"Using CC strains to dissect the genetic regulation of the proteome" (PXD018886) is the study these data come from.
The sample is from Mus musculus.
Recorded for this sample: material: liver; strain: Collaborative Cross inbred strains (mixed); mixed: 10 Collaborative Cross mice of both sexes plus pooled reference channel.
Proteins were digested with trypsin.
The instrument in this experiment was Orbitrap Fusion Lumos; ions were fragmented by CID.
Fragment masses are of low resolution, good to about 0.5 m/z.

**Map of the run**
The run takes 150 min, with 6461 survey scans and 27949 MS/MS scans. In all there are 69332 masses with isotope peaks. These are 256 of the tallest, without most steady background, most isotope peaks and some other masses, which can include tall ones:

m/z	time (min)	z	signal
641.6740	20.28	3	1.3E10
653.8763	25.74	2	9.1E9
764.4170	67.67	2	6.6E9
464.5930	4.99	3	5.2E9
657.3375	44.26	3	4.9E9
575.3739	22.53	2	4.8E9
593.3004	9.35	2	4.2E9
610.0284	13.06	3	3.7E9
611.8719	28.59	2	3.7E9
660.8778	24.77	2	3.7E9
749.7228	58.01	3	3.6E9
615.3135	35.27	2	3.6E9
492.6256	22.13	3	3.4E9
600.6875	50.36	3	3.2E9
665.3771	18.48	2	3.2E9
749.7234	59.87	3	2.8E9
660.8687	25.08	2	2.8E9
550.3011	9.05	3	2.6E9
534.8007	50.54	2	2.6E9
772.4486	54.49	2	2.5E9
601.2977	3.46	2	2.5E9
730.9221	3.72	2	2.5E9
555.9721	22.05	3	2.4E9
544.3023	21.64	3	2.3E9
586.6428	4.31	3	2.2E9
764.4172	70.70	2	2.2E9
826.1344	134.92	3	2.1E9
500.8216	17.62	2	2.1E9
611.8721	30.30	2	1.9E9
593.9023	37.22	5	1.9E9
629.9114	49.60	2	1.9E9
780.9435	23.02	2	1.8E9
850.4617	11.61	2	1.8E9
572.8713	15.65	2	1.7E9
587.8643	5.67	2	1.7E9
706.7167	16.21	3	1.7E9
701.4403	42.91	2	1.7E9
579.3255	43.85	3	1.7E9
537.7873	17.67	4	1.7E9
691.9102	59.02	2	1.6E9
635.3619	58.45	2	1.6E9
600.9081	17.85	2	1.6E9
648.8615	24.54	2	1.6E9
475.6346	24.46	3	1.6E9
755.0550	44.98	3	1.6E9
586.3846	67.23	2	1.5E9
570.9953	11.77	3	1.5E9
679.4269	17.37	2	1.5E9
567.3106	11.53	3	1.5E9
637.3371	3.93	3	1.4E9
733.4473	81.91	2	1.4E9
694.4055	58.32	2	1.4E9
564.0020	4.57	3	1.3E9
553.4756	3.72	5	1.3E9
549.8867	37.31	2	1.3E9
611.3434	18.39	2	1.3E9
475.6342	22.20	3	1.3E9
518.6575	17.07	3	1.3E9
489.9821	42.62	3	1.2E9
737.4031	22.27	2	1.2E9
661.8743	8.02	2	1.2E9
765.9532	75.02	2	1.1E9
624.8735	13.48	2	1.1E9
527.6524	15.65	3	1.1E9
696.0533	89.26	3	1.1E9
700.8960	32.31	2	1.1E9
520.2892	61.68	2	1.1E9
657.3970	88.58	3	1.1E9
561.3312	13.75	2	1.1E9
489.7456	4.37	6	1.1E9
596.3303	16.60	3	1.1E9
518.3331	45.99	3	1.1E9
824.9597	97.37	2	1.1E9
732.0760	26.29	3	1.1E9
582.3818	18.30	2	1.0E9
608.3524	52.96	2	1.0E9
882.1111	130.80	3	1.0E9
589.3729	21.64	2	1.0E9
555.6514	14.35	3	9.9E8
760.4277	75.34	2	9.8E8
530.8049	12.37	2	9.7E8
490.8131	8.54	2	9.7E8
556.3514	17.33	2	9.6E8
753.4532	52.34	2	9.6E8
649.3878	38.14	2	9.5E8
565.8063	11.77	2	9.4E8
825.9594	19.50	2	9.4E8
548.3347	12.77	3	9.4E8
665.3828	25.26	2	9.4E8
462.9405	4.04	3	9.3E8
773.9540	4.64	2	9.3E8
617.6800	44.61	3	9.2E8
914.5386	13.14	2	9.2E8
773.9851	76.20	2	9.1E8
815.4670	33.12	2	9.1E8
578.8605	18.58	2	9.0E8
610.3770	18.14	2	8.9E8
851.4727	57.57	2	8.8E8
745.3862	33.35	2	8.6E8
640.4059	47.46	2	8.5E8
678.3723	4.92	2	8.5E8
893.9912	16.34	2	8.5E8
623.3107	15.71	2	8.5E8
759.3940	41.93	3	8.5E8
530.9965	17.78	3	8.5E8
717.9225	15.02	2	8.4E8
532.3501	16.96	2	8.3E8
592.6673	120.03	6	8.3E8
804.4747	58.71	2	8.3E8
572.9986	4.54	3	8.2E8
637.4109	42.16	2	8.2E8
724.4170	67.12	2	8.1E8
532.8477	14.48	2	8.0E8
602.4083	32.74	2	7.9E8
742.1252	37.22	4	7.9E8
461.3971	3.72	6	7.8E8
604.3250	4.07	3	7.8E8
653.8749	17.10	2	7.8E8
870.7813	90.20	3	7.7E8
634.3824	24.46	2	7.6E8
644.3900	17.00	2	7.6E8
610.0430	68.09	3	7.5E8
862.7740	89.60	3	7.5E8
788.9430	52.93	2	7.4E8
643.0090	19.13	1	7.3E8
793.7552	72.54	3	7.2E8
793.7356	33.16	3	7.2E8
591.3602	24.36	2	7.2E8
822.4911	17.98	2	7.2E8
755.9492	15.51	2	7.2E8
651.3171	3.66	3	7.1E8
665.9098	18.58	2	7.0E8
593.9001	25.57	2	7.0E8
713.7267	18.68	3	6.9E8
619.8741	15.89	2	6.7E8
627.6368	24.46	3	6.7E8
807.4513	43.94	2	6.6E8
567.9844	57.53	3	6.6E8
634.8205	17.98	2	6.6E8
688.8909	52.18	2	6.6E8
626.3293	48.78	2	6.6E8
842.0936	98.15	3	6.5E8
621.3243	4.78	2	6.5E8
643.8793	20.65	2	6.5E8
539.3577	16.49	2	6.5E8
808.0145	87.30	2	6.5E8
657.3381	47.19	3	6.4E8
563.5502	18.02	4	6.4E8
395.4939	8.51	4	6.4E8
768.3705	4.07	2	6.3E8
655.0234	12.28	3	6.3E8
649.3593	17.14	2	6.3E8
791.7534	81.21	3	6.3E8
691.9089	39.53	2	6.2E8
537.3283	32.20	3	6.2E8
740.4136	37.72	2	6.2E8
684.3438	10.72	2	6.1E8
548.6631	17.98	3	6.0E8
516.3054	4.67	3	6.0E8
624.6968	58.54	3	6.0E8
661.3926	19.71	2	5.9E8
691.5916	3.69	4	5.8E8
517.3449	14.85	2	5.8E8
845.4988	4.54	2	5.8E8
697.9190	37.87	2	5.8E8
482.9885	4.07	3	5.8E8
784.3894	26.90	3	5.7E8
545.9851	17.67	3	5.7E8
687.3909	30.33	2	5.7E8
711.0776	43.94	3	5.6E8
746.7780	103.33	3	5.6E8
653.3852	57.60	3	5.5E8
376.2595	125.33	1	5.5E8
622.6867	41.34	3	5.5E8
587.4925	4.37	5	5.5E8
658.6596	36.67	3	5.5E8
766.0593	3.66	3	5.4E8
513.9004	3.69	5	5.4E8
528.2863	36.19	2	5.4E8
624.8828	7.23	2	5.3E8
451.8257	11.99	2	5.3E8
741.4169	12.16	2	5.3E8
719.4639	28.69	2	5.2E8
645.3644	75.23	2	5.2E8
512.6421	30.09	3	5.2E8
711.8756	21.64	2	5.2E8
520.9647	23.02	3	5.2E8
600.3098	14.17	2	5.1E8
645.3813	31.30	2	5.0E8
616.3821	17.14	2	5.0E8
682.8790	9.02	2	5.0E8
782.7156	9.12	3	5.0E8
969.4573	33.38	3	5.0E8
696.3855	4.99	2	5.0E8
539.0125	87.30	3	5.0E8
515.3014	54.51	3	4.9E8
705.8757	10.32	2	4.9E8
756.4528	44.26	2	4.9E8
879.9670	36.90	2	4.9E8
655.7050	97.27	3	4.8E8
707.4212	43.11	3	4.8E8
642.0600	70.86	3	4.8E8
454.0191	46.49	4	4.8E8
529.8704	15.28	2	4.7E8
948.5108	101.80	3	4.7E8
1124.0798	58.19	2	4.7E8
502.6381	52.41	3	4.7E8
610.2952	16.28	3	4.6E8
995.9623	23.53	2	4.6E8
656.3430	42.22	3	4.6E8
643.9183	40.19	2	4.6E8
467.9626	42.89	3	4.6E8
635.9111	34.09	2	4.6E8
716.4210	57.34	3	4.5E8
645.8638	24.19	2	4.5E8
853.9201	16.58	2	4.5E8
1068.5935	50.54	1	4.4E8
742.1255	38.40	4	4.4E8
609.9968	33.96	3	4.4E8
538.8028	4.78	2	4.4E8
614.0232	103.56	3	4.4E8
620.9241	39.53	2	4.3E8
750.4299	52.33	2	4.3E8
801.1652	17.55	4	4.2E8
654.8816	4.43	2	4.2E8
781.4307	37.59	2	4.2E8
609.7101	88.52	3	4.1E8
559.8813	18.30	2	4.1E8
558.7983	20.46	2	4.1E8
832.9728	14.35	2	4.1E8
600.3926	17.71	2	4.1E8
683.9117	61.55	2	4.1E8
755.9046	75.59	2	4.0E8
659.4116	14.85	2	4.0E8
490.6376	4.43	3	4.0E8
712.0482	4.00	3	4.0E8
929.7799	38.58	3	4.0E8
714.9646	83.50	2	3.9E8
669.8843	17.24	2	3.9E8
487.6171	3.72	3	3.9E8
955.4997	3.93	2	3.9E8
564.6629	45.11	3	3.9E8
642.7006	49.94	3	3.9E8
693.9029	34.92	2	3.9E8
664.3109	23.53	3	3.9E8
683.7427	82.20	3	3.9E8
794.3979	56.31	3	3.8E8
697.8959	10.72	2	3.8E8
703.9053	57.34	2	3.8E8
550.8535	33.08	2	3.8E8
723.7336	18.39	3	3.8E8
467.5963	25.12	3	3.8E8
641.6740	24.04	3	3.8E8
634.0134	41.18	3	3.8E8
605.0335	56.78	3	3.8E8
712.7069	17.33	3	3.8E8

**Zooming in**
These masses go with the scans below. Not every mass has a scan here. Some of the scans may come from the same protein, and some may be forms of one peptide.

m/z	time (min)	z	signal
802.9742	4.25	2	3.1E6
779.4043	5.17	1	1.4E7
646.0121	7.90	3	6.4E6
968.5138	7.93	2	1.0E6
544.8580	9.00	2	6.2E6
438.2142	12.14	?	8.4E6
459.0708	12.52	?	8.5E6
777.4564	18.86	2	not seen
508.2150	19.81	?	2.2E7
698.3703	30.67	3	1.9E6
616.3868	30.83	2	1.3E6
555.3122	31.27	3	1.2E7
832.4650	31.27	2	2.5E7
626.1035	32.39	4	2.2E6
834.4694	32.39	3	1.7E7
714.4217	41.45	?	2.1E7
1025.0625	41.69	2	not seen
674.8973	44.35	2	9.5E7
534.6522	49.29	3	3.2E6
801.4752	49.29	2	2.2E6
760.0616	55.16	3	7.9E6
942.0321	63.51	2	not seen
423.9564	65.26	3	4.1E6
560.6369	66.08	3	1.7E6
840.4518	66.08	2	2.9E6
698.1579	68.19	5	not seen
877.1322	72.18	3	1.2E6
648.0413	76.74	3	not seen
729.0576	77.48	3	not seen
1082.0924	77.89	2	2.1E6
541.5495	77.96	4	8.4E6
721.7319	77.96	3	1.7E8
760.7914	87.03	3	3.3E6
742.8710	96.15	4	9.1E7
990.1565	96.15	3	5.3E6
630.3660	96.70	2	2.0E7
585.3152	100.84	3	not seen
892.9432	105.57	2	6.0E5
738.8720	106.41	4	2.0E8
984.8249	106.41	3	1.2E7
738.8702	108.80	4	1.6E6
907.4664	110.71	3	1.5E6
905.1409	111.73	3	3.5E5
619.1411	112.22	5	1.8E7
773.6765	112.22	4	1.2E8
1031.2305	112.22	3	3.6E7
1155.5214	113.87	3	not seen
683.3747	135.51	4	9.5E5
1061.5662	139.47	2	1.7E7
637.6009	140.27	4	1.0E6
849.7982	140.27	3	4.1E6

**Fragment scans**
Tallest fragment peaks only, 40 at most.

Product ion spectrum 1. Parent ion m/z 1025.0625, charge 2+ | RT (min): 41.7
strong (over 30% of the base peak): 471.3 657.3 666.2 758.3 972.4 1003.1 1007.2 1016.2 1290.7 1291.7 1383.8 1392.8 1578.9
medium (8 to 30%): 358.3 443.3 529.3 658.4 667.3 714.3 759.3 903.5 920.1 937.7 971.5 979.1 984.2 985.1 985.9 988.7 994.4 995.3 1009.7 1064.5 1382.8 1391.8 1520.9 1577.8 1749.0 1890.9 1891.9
Annotated peaks: 358.3 b2 | 443.3 a3 | 471.3 b3 | 529.3 y5 | 657.3 b4 | 658.4 b4 13C | 666.2 y6 | 758.3 b5 | 759.3 b5 13C | 937.7 b16^2+ | 1064.5 y10 | 1290.7 y12 | 1382.8 b11 | 1391.8 y13 | 1577.8 y14
Assignment: [TMT6plex]-AGLWTPEAVVEHPSAVR with an M+1 precursor, good, 90%

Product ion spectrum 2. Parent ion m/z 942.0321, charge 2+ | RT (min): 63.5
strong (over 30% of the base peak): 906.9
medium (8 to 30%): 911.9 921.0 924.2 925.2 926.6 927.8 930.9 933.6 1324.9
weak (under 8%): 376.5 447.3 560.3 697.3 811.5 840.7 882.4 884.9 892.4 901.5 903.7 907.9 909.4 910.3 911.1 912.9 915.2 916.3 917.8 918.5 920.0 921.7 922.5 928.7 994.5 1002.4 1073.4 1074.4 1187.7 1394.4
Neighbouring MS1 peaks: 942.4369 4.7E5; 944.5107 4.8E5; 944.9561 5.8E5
Annotated peaks: 376.5 y1 | 447.3 y2 | 560.3 b3 | 697.3 y4 | 994.5 y7 | 1002.4 b7 | 1073.4 b8
Assignment: [TMT6plex]-NTDSIELALSYAK[TMT6plex], good, 90%

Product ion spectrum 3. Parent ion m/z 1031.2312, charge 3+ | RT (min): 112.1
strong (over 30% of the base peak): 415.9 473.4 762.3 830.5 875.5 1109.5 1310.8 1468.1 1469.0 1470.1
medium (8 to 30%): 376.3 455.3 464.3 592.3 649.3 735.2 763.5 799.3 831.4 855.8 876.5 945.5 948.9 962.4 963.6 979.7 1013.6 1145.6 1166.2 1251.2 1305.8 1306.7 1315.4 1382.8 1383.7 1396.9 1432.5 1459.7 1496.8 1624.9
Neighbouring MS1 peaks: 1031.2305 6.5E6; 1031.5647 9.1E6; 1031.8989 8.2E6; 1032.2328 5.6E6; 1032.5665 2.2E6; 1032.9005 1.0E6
Annotated peaks: 376.3 y1 | 415.9 y3^2+ | 455.3 y2-18 | 464.3 b2 | 473.4 y2 | 592.3 b4 | 649.3 b5 | 735.2 y8^2+ | 762.3 b6 | 763.5 b6 13C | 799.3 y9^2+ | 830.5 y3 | 831.4 y3 13C | 855.8 y10^2+ | 875.5 b7 | 876.5 b7 13C | 945.5 y4 | 948.9 y12^2+ | 962.4 b8 | 1109.5 y15^2+ | 1145.6 y6 | 1305.8 y7 | 1306.7 y7 13C | 1382.8 b12 | 1383.7 b12 13C | 1469.0 y8 | 1470.1 y8 13C
Assignment: [TMT6plex]-AYGAGLLSSFGELQYC[Carbamidomethyl]LSDK[TMT6plex]PK[TMT6plex], firm, 99%

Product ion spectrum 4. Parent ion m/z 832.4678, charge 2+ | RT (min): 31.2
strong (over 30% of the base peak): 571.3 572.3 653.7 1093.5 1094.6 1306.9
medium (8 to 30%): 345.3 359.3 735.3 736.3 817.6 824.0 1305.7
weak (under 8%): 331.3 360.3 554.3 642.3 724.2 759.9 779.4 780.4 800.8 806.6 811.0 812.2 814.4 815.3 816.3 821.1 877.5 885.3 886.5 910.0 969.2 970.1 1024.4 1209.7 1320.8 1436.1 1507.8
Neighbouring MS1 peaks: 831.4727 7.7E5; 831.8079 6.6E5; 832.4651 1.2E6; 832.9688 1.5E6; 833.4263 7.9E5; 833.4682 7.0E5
Annotated peaks: 331.3 a1 | 345.3 y3 | 359.3 b1 | 360.3 b1 13C | 554.3 y5-17 | 571.3 y5 | 653.7 y12^2+ | 779.4 b5 | 814.4 y7 | 885.3 y8 | 1093.5 b8 | 1094.6 y10-17 | 1305.7 y12
Assignment: [TMT6plex]-EPPLLAQDPEGIR, good, 85%

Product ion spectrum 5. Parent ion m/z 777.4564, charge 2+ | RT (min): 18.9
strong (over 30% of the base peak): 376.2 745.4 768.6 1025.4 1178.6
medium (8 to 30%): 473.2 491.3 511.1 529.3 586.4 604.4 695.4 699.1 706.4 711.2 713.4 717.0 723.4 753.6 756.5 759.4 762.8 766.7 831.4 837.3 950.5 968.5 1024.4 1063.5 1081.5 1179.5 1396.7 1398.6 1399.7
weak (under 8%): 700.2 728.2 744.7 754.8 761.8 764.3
Annotated peaks: 376.2 y1 | 473.2 b2 | 491.3 y2 | 586.4 b3 or y3-18 | 604.4 y3 | 695.4 a4 | 706.4 b4-17 | 723.4 b4 | 768.6 parent-18^2+ | 831.4 y5 | 837.3 b5 | 950.5 b6 | 968.5 y6 | 1063.5 b7 | 1081.5 y7 | 1178.6 b8 | 1179.5 b8 13C
Assignment: [TMT6plex]-NELHNLLDK[TMT6plex], firm, 99%

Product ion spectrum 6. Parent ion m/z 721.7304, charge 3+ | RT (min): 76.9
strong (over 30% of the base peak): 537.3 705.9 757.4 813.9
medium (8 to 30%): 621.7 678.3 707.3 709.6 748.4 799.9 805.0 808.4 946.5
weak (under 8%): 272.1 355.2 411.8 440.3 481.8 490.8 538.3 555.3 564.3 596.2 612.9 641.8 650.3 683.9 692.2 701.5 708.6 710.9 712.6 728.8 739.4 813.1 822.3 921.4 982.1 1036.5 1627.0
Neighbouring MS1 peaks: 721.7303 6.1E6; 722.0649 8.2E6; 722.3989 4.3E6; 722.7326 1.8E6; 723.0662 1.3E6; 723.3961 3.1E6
Annotated peaks: 272.1 y2 | 355.2 b4^2+ | 411.8 b5^2+ | 490.8 b7^2+ | 537.3 y5 | 538.3 y5 13C | 564.3 b8^2+ | 596.2 b3 | 612.9 b9-18^2+ | 621.7 b9^2+ | 650.3 y6 | 678.3 b10^2+ | 692.2 b4-17 | 707.3 y7 | 709.6 b4 | 728.8 b11^2+ | 748.4 b12-18^2+ | 757.4 b12^2+ | 805.0 b13-18^2+ | 808.4 y8 | 813.9 b13^2+ | 822.3 b5 | 921.4 y9 | 946.5 b16^2+ | 1036.5 y10 | 1627.0 b13
Assignment: [TMT6plex]-DNHLLGTFDLTGIPPAPR, firm, 99%

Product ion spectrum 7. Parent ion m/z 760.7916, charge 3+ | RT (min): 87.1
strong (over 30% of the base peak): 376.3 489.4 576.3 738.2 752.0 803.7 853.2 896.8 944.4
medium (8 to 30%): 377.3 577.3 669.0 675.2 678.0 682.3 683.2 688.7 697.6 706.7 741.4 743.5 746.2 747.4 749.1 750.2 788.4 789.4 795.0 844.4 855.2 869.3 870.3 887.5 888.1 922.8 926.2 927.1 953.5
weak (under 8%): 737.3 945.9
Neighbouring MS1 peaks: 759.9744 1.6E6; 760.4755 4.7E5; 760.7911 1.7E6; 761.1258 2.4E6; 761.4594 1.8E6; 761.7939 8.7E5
Annotated peaks: 376.3 y1 | 377.3 y1 13C | 489.4 y2 | 576.3 y3 | 577.3 y3 13C | 675.2 y4 | 678.0 y11^2+ | 697.6 b12^2+ or y12-18^2+ | 706.7 y12^2+ | 741.4 b5 | 788.4 y5 | 789.4 y5 13C | 803.7 b14^2+ | 853.2 b15^2+ | 869.3 b6 | 870.3 b6 13C | 887.5 y6 | 896.8 b16^2+
Assignment: [TMT6plex]-EVIAVQGPPDGTVLVSIK[TMT6plex], firm, 99%

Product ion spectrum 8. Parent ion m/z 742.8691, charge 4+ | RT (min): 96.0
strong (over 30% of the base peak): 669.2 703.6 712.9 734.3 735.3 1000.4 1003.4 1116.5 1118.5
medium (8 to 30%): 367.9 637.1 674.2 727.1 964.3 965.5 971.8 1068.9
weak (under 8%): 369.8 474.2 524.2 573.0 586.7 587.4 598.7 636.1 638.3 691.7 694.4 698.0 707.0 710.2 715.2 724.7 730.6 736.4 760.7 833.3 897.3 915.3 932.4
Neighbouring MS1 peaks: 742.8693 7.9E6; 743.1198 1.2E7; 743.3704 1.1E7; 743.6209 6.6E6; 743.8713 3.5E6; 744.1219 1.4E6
Annotated peaks: 367.9 y6^2+ | 474.2 b2 | 524.2 y4 | 637.1 y5 or b3 | 669.2 y17^3+ | 691.7 y12^2+ | 712.9 b16^3+ | 734.3 y6 | 735.3 y6 13C | 833.3 y7 | 964.3 b6 | 971.8 b14^2+ | 1000.4 b15^2+ | 1003.4 y17^2+ | 1068.9 b16^2+ | 1116.5 y19^2+ | 1118.5 b17^2+
Assignment: [TMT6plex]-PM[Oxidation]YTPEPDIC[Carbamidomethyl]HELLGHVPLFSDR, firm, 98%

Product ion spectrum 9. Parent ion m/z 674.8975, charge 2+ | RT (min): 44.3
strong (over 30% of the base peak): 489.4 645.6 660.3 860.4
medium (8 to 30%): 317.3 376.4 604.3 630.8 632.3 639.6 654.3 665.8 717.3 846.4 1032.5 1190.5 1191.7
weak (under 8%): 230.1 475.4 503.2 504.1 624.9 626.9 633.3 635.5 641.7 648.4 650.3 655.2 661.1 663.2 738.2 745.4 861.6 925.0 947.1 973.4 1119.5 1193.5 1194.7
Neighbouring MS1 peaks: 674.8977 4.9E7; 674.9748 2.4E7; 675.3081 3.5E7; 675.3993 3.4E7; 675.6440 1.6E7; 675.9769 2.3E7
Annotated peaks: 317.3 b1 | 376.4 y1 | 475.4 a2 | 489.4 y2 | 503.2 b2 | 604.3 y3 or a3 | 632.3 b3 | 633.3 b3 13C | 665.8 parent-18^2+ | 717.3 y4 | 745.4 b4 | 846.4 y5 | 860.4 b5 | 973.4 b6 | 1032.5 y6
Assignment: [TMT6plex]-SWEIDLK[TMT6plex], firm, 99%

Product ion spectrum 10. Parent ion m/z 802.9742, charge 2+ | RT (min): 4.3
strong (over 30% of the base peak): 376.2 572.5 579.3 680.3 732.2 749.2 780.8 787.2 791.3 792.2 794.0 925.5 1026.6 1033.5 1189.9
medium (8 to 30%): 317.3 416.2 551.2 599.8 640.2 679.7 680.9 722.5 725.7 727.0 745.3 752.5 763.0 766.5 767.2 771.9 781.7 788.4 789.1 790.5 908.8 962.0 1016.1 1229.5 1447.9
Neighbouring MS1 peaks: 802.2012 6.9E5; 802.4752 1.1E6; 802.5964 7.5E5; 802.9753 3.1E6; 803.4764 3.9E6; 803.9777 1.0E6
Annotated peaks: 317.3 b1 | 376.2 y1 | 416.2 b2 | 551.2 a3 | 572.5 y3 | 579.3 b3 | 680.3 b4 | 794.0 parent-18^2+ | 925.5 y6 | 1026.6 y7 | 1033.5 b7
Assignment: [TMT6plex]-SVYTPQQPVK[TMT6plex], firm, 99%

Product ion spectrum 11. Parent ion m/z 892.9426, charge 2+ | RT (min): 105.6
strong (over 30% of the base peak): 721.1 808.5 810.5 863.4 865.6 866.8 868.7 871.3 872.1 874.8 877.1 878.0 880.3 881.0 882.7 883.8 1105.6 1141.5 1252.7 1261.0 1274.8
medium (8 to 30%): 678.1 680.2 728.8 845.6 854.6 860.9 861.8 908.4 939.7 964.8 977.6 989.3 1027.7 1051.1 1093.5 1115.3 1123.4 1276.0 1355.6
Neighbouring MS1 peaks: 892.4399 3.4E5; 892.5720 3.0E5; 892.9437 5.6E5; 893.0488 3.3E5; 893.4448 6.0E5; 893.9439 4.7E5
Annotated peaks: 680.2 y5 | 808.5 b5 | 883.8 parent-18^2+ | 1105.6 b8 | 1252.7 b9 | 1355.6 y11
Assignment: [TMT6plex]-SIYQSSPLFGM[Oxidation]YF, fair, 70%

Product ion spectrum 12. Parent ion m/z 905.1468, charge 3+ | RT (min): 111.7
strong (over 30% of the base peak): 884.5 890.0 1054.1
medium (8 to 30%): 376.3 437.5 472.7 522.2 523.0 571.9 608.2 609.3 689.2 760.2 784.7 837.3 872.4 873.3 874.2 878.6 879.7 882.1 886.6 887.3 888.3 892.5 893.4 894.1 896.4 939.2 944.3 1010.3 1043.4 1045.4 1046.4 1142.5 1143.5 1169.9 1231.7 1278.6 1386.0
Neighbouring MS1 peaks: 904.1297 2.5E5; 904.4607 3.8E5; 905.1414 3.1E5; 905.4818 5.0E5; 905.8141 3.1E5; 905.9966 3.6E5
Annotated peaks: 376.3 y1 | 608.2 y3 | 609.3 y3 13C | 689.2 b4 | 760.2 b5 | 837.3 y5 | 939.2 b16^2+ | 944.3 b7 | 1043.4 b8 | 1045.4 y7 | 1046.4 y7 13C | 1142.5 b9 | 1169.9 b20^2+
Assignment: [TMT6plex]-DTQDALAVVIEVANHANDTMK[TMT6plex], firm, 99%

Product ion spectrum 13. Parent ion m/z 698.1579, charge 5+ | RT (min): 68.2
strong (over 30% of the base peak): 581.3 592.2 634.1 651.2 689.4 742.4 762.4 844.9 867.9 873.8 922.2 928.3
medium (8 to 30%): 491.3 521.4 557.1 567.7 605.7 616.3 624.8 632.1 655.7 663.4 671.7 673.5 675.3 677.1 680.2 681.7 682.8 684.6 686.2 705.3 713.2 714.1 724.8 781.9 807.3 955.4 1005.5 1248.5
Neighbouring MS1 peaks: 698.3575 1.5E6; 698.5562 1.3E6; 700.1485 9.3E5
Annotated peaks: -
Assignment: unassigned

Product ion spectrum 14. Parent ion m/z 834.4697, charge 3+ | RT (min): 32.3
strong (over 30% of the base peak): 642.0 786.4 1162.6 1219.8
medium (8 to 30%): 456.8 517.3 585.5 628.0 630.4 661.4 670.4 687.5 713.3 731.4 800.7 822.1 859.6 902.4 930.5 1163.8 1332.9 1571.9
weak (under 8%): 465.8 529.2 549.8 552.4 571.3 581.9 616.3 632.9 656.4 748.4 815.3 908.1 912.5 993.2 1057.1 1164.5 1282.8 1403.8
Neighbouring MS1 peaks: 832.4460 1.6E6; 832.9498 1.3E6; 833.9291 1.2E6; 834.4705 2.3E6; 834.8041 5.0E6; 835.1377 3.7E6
Annotated peaks: 465.8 b7^2+ | 517.3 y4 | 549.8 b9^2+ | 581.9 y10^2+ | 585.5 b10^2+ | 616.3 y5 | 632.9 b11-18^2+ | 642.0 b11^2+ | 661.4 b12-18^2+ or y17-18^3+ | 670.4 b12^2+ or y6-17 | 687.5 y6 | 786.4 y15^2+ | 800.7 b14^2+ | 815.3 y7 | 822.1 y16^2+ | 859.6 b6 | 902.4 y8 | 908.1 b16^2+ | 912.5 b7-18 | 930.5 b7 | 993.2 b18^2+ | 1057.1 b19^2+ | 1162.6 y10 | 1164.5 b21^2+ | 1219.8 y11 | 1282.8 b11 | 1332.9 y12 | 1403.8 y13 | 1571.9 y15
Assignment: VISTTK[TMT6plex]APAAIGPYSQAVQVDR, firm, 99%

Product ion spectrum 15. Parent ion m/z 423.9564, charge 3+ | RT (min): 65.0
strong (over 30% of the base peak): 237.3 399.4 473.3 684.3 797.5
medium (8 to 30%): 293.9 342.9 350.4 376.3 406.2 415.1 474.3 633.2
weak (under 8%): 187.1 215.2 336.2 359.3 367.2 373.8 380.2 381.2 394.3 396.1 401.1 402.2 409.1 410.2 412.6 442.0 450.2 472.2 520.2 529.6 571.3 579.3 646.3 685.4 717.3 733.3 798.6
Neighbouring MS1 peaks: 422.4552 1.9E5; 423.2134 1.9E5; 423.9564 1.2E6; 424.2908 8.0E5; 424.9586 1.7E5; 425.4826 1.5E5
Annotated peaks: 237.3 y2^2+ | 293.9 y3^2+ | 342.9 b4^2+ | 350.4 y4^2+ | 359.3 y1-17 | 376.3 y1 | 399.4 b5^2+ | 473.3 y2 | 474.3 y2 13C | 571.3 b3 | 684.3 b4 | 685.4 b4 13C | 797.5 b5 | 798.6 b5 13C
Assignment: [TMT6plex]-IIDLLPK[TMT6plex], speculative, 30%; [TMT6plex]-LVEIIPK[TMT6plex], speculative, 25%; [TMT6plex]-VELLLPK[TMT6plex], speculative, 20%
The evidence is split between these peptides.

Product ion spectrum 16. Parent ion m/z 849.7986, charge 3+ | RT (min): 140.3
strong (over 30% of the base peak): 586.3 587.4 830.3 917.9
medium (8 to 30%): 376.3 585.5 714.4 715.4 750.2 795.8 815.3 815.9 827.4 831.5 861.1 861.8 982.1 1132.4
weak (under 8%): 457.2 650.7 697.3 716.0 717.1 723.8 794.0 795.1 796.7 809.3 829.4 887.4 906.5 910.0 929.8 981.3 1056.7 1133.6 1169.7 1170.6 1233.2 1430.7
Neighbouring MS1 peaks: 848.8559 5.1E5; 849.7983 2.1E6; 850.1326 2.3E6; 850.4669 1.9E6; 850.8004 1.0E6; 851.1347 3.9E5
Annotated peaks: 376.3 y1 | 457.2 b2 | 585.5 b8^2+ | 586.3 y3 | 587.4 y3 13C | 650.7 b9^2+ | 697.3 y4-17 | 714.4 y4 | 795.8 b11^2+ | 827.4 y5 | 830.3 b5 | 861.1 b12^2+ | 917.9 b13^2+ | 981.3 b14^2+ | 1056.7 b7 | 1169.7 b8
Assignment: [TMT6plex]-VQPYLPELMEC[Carbamidomethyl]MLQPLK[TMT6plex], firm, 99%

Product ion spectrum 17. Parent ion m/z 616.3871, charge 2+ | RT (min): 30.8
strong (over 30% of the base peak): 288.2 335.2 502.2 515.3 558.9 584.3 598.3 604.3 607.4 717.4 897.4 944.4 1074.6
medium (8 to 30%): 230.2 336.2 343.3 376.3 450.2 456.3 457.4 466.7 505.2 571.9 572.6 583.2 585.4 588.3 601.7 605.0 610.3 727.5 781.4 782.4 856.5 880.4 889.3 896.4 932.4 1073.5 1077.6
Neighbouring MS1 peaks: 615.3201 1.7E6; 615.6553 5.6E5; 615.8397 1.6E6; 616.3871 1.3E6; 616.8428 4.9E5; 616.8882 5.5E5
Annotated peaks: 343.3 b1 | 376.3 y1 | 505.2 y2 | 515.3 b3 | 604.3 y3 | 607.4 parent-18^2+ | 610.3 b4-18 | 717.4 y4 | 727.5 b5 | 856.5 b6
Assignment: [TMT6plex]-LGDLVEK[TMT6plex], good, 95%

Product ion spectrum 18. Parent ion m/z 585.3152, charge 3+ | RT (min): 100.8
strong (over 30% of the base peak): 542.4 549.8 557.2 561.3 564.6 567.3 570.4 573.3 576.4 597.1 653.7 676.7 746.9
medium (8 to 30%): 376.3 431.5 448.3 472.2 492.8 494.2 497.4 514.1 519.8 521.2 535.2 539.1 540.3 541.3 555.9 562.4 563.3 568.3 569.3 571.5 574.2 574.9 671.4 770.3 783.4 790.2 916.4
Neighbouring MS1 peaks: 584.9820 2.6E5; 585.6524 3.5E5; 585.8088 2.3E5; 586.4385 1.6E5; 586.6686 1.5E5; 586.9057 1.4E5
Annotated peaks: 431.5 b6^2+ | 448.3 y3 | 561.3 y4 | 597.1 b9^2+ | 653.7 b10^2+ | 746.9 b11^2+ | 790.2 b12^2+
Assignment: [TMT6plex]-SQGVFLMEAIWSR with an M+1 precursor, speculative, 30%

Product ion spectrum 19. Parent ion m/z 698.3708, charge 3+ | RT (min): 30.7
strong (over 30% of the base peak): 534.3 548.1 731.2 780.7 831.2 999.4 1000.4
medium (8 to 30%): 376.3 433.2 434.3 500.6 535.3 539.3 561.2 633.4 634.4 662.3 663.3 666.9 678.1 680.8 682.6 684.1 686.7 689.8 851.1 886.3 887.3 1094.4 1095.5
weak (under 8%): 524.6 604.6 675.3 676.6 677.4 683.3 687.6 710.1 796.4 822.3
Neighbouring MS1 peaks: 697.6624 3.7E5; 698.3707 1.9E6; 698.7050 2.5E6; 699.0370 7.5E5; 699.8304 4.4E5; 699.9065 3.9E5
Annotated peaks: 376.3 y1 | 433.2 y2 | 434.3 y2 13C | 500.6 b7^2+ | 534.3 y3 | 535.3 y3 13C | 548.1 y8^2+ | 604.6 y9^2+ | 633.4 y4 | 634.4 y4 13C | 731.2 b11^2+ | 780.7 b12^2+ | 796.4 y5 | 831.2 b13^2+ | 851.1 y14^2+ | 886.3 b6 | 999.4 b7 | 1094.4 y8
Assignment: [TMT6plex]-YGSEGYIPSNYVTGK[TMT6plex], firm, 99%

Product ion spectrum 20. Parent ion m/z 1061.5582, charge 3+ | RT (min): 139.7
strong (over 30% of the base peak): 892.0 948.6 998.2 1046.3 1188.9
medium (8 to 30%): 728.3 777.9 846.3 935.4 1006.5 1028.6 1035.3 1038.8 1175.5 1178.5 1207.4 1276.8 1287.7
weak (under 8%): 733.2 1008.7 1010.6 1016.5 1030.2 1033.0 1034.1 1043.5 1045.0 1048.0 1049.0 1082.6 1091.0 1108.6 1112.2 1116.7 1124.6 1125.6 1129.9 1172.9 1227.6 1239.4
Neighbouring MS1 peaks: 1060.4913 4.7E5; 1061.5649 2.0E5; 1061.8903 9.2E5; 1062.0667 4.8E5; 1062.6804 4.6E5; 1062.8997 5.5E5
Annotated peaks: 728.3 b12^2+ | 777.9 b13^2+ | 892.0 b15^2+ | 935.4 y9 | 948.6 b16^2+ | 998.2 b17^2+ | 1016.5 y10-18 | 1046.3 b18^2+ | 1124.6 b20^2+ | 1188.9 y12 | 1287.7 y13
Assignment: [TMT6plex]-ENEDGPQNTVAAVDLLVPGVGELFGGSLR, tentative, 60%

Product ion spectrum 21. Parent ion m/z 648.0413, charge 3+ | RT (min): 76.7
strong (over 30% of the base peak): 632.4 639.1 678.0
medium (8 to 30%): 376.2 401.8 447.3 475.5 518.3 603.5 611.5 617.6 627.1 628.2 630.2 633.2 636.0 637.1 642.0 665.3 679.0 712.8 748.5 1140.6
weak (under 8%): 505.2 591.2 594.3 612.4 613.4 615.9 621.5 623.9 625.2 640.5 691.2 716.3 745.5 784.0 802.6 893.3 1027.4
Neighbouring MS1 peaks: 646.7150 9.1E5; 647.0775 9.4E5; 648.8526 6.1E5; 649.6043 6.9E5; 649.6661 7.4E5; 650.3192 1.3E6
Annotated peaks: 376.2 y1 | 401.8 y5^2+ | 447.3 y2 | 505.2 b7-18^2+ | 518.3 y3 | 603.5 b3 | 639.1 b9^2+ | 642.0 parent-18^3+ | 665.3 y4 | 712.8 b10^2+ | 716.3 b4 | 748.5 b11^2+ | 784.0 b12^2+ | 802.6 y5 | 1027.4 b7 | 1140.6 b8
Assignment: [TMT6plex]-DEELPTLLHFAAK[TMT6plex], good, 90%

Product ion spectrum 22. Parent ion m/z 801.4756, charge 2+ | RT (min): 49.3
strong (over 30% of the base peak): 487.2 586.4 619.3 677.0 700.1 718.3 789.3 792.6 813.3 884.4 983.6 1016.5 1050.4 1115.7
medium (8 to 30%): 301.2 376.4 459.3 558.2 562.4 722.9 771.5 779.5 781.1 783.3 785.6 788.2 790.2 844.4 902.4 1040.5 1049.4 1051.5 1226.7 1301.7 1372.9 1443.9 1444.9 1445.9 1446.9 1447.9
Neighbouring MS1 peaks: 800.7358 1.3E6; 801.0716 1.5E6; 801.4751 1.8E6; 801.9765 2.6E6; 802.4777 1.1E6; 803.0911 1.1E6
Annotated peaks: 301.2 b1 | 376.4 y1 | 459.3 a2 | 487.2 b2 | 558.2 a3 | 562.4 y3 | 586.4 b3 | 619.3 y4 | 700.1 b4 | 718.3 y5 | 771.5 y6-18 | 789.3 y6 | 790.2 y6 13C | 792.6 parent-18^2+ | 813.3 b5 | 884.4 b6 | 902.4 y7 | 983.6 b7 | 1016.5 y8 | 1040.5 b8 | 1115.7 y9 | 1226.7 b10 | 1301.7 y10
Assignment: [TMT6plex]-AWVNLAVGGEK[TMT6plex], firm, 99%

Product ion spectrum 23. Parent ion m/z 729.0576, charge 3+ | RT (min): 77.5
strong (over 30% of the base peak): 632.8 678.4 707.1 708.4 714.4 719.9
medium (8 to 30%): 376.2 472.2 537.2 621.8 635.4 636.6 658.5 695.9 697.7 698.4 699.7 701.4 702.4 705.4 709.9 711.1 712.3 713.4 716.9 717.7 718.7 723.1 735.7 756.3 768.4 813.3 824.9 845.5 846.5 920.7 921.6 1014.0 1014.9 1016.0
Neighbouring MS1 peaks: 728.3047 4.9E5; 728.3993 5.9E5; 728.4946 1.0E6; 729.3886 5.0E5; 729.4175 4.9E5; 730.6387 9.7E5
Annotated peaks: -
Assignment: no confident match

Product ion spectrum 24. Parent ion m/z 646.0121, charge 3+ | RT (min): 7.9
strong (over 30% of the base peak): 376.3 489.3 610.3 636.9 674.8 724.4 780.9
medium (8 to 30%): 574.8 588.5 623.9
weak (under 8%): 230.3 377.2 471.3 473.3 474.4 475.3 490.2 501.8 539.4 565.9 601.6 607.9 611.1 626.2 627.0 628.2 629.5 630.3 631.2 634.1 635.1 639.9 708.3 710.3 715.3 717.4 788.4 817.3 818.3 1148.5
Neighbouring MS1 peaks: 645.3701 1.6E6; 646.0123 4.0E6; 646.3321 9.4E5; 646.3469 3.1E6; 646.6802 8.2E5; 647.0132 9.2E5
Annotated peaks: 376.3 y1 | 377.2 y1 13C | 471.3 y2-18 | 489.3 y2 | 490.2 y2 13C | 539.4 b8^2+ | 574.8 b9^2+ | 588.5 y3 | 610.3 b10^2+ | 674.8 b11^2+ or y10^2+ | 715.3 b12-18^2+ | 717.4 y4 | 724.4 b12^2+ | 780.9 b13^2+ | 788.4 y5 | 1148.5 b9
Assignment: [TMT6plex]-NTGSC[Carbamidomethyl]QEAAAEVLK[TMT6plex], firm, 99%

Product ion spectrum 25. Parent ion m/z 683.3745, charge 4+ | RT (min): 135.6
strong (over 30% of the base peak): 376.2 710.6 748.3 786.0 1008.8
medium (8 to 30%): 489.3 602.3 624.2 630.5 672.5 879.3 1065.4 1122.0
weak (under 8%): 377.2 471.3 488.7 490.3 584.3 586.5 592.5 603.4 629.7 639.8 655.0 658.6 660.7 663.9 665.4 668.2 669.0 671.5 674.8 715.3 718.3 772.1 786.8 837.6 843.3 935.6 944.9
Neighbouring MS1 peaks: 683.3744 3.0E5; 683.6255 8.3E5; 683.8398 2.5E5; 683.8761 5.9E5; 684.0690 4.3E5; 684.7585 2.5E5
Annotated peaks: 376.2 y1 | 377.2 y1 13C | 471.3 y2-18 | 489.3 y2 | 490.3 y2 13C | 584.3 y3-18 | 602.3 y3 | 603.4 y3 13C | 630.5 y9^2+ | 879.3 b14-17^2+ or b14-18^2+ | 1008.8 b16^2+ | 1065.4 b17^2+ | 1122.0 b18^2+
Assignment: [TMT6plex]-TLHQGDGLEC[Carbamidomethyl]MAMTIQILLK[TMT6plex], good, 90%

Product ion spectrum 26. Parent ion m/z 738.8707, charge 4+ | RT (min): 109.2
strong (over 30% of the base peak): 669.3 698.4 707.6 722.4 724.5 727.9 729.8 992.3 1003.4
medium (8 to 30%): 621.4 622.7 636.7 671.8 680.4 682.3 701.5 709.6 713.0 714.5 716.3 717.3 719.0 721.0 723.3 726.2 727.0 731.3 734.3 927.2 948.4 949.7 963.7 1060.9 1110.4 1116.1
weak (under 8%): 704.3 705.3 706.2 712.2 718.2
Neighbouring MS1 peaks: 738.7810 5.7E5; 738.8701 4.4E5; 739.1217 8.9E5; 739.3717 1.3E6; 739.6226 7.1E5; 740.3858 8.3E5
Compared with scan 8, this peptide measures about 15.99 Da lighter. Recurring here: scan 8's y6, y17^2+, y17^3+ and y19^2+. Shifted by that mass, divided by the ion's charge: scan 8's b6 to 948.4, b14^2+ to 963.7, b15^2+ to 992.3, b16^2+ to 1060.9, b16^3+ to 707.6.
Annotated peaks: 669.3 y17^3+ | 704.3 b4-18 | 707.6 b16^3+ | 712.2 y18^3+ | 716.3 y6-18 | 717.3 y6-17 or b10^2+ | 722.4 b4 | 734.3 y6 | 948.4 b6 | 963.7 b14^2+ | 992.3 b15^2+ | 1003.4 y17^2+ | 1060.9 b16^2+ | 1110.4 b17^2+ | 1116.1 y19^2+
Assignment: [TMT6plex]-PMYTPEPDIC[Carbamidomethyl]HELLGHVPLFSDR, good, 90%

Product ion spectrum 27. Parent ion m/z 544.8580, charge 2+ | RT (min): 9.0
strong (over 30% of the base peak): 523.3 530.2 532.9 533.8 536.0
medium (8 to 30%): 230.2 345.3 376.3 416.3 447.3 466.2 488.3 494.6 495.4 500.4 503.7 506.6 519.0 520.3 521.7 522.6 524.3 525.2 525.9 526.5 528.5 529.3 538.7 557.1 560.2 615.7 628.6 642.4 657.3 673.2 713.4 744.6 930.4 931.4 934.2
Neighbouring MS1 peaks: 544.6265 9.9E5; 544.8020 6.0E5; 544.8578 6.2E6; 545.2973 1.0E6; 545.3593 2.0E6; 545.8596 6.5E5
Annotated peaks: -
Assignment: none found

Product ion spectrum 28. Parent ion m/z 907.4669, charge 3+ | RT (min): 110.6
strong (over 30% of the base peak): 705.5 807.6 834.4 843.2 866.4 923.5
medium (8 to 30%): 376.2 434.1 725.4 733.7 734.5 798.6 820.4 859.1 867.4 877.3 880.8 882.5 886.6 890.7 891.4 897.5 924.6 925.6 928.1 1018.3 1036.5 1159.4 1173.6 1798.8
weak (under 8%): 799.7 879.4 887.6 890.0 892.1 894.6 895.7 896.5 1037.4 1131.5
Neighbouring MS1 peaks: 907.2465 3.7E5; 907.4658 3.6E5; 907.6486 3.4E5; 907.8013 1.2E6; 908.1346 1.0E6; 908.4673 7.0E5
Annotated peaks: 376.2 y1 | 434.1 y5^2+ | 705.5 b10^2+ | 733.7 b11^2+ | 798.6 b12-18^2+ | 807.6 b12^2+ | 820.4 b5-18 | 843.2 b13^2+ | 866.4 y5 | 867.4 y5 13C | 882.5 y14-18^2+ | 891.4 y14^2+ | 923.5 y6 | 924.6 y6 13C | 928.1 b15^2+ | 1036.5 y7 | 1037.4 y7 13C
Assignment: [TMT6plex]-FC[Carbamidomethyl]VSDTENNLGFALGPM[Oxidation]FVK[TMT6plex], good, 90%

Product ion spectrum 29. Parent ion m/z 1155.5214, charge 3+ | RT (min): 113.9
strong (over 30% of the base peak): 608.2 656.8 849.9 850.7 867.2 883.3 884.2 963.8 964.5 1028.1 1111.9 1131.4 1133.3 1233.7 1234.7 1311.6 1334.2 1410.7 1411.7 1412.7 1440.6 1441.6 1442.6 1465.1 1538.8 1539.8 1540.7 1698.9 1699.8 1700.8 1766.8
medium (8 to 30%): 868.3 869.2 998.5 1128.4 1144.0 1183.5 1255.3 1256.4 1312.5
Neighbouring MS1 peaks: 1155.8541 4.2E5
Annotated peaks: -
Assignment: unassigned

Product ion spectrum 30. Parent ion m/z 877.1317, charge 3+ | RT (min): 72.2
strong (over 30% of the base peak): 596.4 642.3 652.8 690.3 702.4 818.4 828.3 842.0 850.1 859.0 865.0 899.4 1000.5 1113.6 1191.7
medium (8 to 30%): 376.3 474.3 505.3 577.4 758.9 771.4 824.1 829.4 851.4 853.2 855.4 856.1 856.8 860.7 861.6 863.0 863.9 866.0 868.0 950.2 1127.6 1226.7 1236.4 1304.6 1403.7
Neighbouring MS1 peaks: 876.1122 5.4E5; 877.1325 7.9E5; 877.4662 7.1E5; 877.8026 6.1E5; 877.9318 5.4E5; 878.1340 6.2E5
Annotated peaks: 376.3 y1 | 474.3 b6^2+ or y11-18^3+ | 505.3 y2 | 577.4 b3 | 596.4 b8^2+ | 642.3 y3 | 652.8 b9^2+ | 690.3 b4 | 702.4 b10^2+ | 758.9 b11^2+ | 771.4 y4 | 818.4 b5 | 828.3 y5 | 829.4 y5 13C | 842.0 y13^2+ | 856.8 b13-18^2+ | 899.4 y6 | 1000.5 y7 | 1113.6 y8 | 1127.6 b18^2+ | 1226.7 y9 | 1304.6 b9 | 1403.7 b10
Assignment: [TMT6plex]-SMEIQEEDIVLLTAGEHEK[TMT6plex], firm, 99%

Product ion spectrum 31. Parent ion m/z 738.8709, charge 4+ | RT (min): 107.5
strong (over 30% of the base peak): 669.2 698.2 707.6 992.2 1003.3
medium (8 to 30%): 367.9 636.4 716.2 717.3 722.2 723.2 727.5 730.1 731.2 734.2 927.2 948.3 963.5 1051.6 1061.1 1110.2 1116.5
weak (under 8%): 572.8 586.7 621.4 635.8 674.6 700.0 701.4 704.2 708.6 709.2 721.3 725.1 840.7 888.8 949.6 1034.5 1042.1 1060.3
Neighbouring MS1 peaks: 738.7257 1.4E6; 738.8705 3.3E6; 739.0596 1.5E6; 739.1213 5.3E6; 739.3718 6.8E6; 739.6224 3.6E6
Same precursor as scan 26, but 2 min earlier. The peaks in common include that scan's b14^2+, b15^2+, b16^3+, b17^2+, y6, y17^2+, y17^3+ and y19^2+.
Annotated peaks: 367.9 y6^2+ | 621.4 b3 | 669.2 y17^3+ | 704.2 b4-18 | 707.6 b16^3+ | 716.2 y6-18 | 722.2 b4 | 734.2 y6 | 948.3 b6 | 963.5 b14^2+ | 992.2 b15^2+ | 1003.3 y17^2+ | 1051.6 b16-18^2+ | 1060.3 b16^2+ | 1110.2 b17^2+ | 1116.5 y19^2+
Assignment: [TMT6plex]-PMYTPEPDIC[Carbamidomethyl]HELLGHVPLFSDR, firm, 99%

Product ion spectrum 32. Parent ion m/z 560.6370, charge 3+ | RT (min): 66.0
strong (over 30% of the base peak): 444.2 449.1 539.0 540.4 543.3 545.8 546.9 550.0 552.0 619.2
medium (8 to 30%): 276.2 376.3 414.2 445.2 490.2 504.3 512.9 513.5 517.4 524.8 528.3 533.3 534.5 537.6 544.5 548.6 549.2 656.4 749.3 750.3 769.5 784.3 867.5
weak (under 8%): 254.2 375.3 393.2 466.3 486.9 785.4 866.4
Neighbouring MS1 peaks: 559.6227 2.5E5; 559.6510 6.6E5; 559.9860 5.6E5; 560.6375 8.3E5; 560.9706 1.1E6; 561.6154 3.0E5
Annotated peaks: 375.3 b4^2+ | 393.2 y7^2+ | 444.2 y4 | 466.3 y8^2+ | 490.2 b2-18 | 512.9 b6^2+ | 619.2 b8^2+ or b3-17 | 656.4 y6 | 749.3 b4 | 784.3 y7
Assignment: [TMT6plex]-DYQLFQVLPGDR, good, 90%

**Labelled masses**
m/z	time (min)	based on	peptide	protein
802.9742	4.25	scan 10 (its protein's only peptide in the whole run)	[TMT6plex]-SVYTPQQPVK[TMT6plex]	Expressed sequence AI182371 (A2AS37) (rests on one peptide)
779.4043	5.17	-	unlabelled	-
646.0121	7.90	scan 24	[TMT6plex]-NTGSC[Carbamidomethyl]QEAAAEVLK[TMT6plex]	Sptlc2
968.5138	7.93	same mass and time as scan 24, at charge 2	[TMT6plex]-NTGSC[Carbamidomethyl]QEAAAEVLK[TMT6plex]	Sptlc2
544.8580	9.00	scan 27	unlabelled	-
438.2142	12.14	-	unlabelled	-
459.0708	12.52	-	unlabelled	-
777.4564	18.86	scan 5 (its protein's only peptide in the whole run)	[TMT6plex]-NELHNLLDK[TMT6plex]	Arl8a (or a close relative) (rests on one peptide)
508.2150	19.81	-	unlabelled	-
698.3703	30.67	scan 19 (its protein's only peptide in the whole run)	[TMT6plex]-YGSEGYIPSNYVTGK[TMT6plex]	Tec (rests on one peptide)
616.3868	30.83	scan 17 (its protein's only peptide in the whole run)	[TMT6plex]-LGDLVEK[TMT6plex]	Atg14 (rests on one peptide)
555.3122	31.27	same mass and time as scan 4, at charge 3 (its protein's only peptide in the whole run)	[TMT6plex]-EPPLLAQDPEGIR	Apoa5 (rests on one peptide)
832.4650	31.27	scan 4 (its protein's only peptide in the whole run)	[TMT6plex]-EPPLLAQDPEGIR	Apoa5 (rests on one peptide)
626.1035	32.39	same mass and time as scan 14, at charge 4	VISTTK[TMT6plex]APAAIGPYSQAVQVDR	Rida
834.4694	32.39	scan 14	VISTTK[TMT6plex]APAAIGPYSQAVQVDR	Rida
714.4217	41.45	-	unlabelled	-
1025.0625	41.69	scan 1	[TMT6plex]-AGLWTPEAVVEHPSAVR with an M+1 precursor	Bhmt2
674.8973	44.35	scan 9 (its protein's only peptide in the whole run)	[TMT6plex]-SWEIDLK[TMT6plex]	Tat (rests on one peptide)
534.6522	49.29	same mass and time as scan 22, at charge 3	[TMT6plex]-AWVNLAVGGEK[TMT6plex]	Cope
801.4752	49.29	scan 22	[TMT6plex]-AWVNLAVGGEK[TMT6plex]	Cope
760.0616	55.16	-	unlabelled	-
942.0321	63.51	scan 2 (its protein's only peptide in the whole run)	[TMT6plex]-NTDSIELALSYAK[TMT6plex]	Arhgap29 (rests on one peptide)
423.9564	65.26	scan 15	[TMT6plex]-IIDLLPK[TMT6plex] (only a guess)	Chuk, if the peptide is right
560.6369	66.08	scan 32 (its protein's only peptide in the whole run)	[TMT6plex]-DYQLFQVLPGDR	Rgl3 (rests on one peptide)
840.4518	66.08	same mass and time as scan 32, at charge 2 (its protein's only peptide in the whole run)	[TMT6plex]-DYQLFQVLPGDR	Rgl3 (rests on one peptide)
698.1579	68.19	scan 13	unlabelled	-
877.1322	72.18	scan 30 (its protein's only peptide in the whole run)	[TMT6plex]-SMEIQEEDIVLLTAGEHEK[TMT6plex]	Dars2 (rests on one peptide)
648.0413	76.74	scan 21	[TMT6plex]-DEELPTLLHFAAK[TMT6plex]	Pik3ap1
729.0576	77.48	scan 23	unlabelled	-
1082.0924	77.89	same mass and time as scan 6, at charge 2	[TMT6plex]-DNHLLGTFDLTGIPPAPR	Hspa5
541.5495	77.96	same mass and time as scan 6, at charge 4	[TMT6plex]-DNHLLGTFDLTGIPPAPR	Hspa5
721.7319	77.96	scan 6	[TMT6plex]-DNHLLGTFDLTGIPPAPR	Hspa5
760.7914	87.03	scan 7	[TMT6plex]-EVIAVQGPPDGTVLVSIK[TMT6plex]	Synj1
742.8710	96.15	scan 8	[TMT6plex]-PM[Oxidation]YTPEPDIC[Carbamidomethyl]HELLGHVPLFSDR	Pah
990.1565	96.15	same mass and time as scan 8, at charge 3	[TMT6plex]-PM[Oxidation]YTPEPDIC[Carbamidomethyl]HELLGHVPLFSDR	Pah
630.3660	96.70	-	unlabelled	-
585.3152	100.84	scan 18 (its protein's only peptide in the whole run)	[TMT6plex]-SQGVFLMEAIWSR with an M+1 precursor (only a guess)	Dhdh, if the peptide is right (rests on one peptide)
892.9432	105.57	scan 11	[TMT6plex]-SIYQSSPLFGM[Oxidation]YF (uncertain)	Mtarc2, if the peptide is right
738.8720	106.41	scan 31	[TMT6plex]-PMYTPEPDIC[Carbamidomethyl]HELLGHVPLFSDR	Pah
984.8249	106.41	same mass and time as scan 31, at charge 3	[TMT6plex]-PMYTPEPDIC[Carbamidomethyl]HELLGHVPLFSDR	Pah
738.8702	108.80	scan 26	[TMT6plex]-PMYTPEPDIC[Carbamidomethyl]HELLGHVPLFSDR	Pah
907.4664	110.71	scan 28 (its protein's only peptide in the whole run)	[TMT6plex]-FC[Carbamidomethyl]VSDTENNLGFALGPM[Oxidation]FVK[TMT6plex]	Ece1 (rests on one peptide)
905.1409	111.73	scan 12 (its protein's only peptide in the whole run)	[TMT6plex]-DTQDALAVVIEVANHANDTMK[TMT6plex]	Fgd6 (rests on one peptide)
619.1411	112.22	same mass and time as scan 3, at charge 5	[TMT6plex]-AYGAGLLSSFGELQYC[Carbamidomethyl]LSDK[TMT6plex]PK[TMT6plex]	Pah
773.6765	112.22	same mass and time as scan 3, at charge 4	[TMT6plex]-AYGAGLLSSFGELQYC[Carbamidomethyl]LSDK[TMT6plex]PK[TMT6plex]	Pah
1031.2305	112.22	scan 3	[TMT6plex]-AYGAGLLSSFGELQYC[Carbamidomethyl]LSDK[TMT6plex]PK[TMT6plex]	Pah
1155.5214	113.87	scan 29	unlabelled	-
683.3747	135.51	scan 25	[TMT6plex]-TLHQGDGLEC[Carbamidomethyl]MAMTIQILLK[TMT6plex]	Cope
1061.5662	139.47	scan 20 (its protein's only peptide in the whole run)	[TMT6plex]-ENEDGPQNTVAAVDLLVPGVGELFGGSLR (uncertain)	Nars2, if the peptide is right (rests on one peptide)
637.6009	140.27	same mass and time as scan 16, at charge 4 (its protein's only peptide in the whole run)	[TMT6plex]-VQPYLPELMEC[Carbamidomethyl]MLQPLK[TMT6plex]	Ipo4 (rests on one peptide)
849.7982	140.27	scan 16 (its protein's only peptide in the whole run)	[TMT6plex]-VQPYLPELMEC[Carbamidomethyl]MLQPLK[TMT6plex]	Ipo4 (rests on one peptide)

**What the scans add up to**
- Scans 3, 8, 26 and 31: 2 peptides of Phenylalanine-4-hydroxylase (Pah, P16331). These scans cover residues 275-297 and 342-363 of its 453 residues.
- Scans 22 and 25: 2 peptides of Coatomer subunit epsilon (Cope, O89079). These scans cover residues 139-158 and 187-197 of its 308 residues.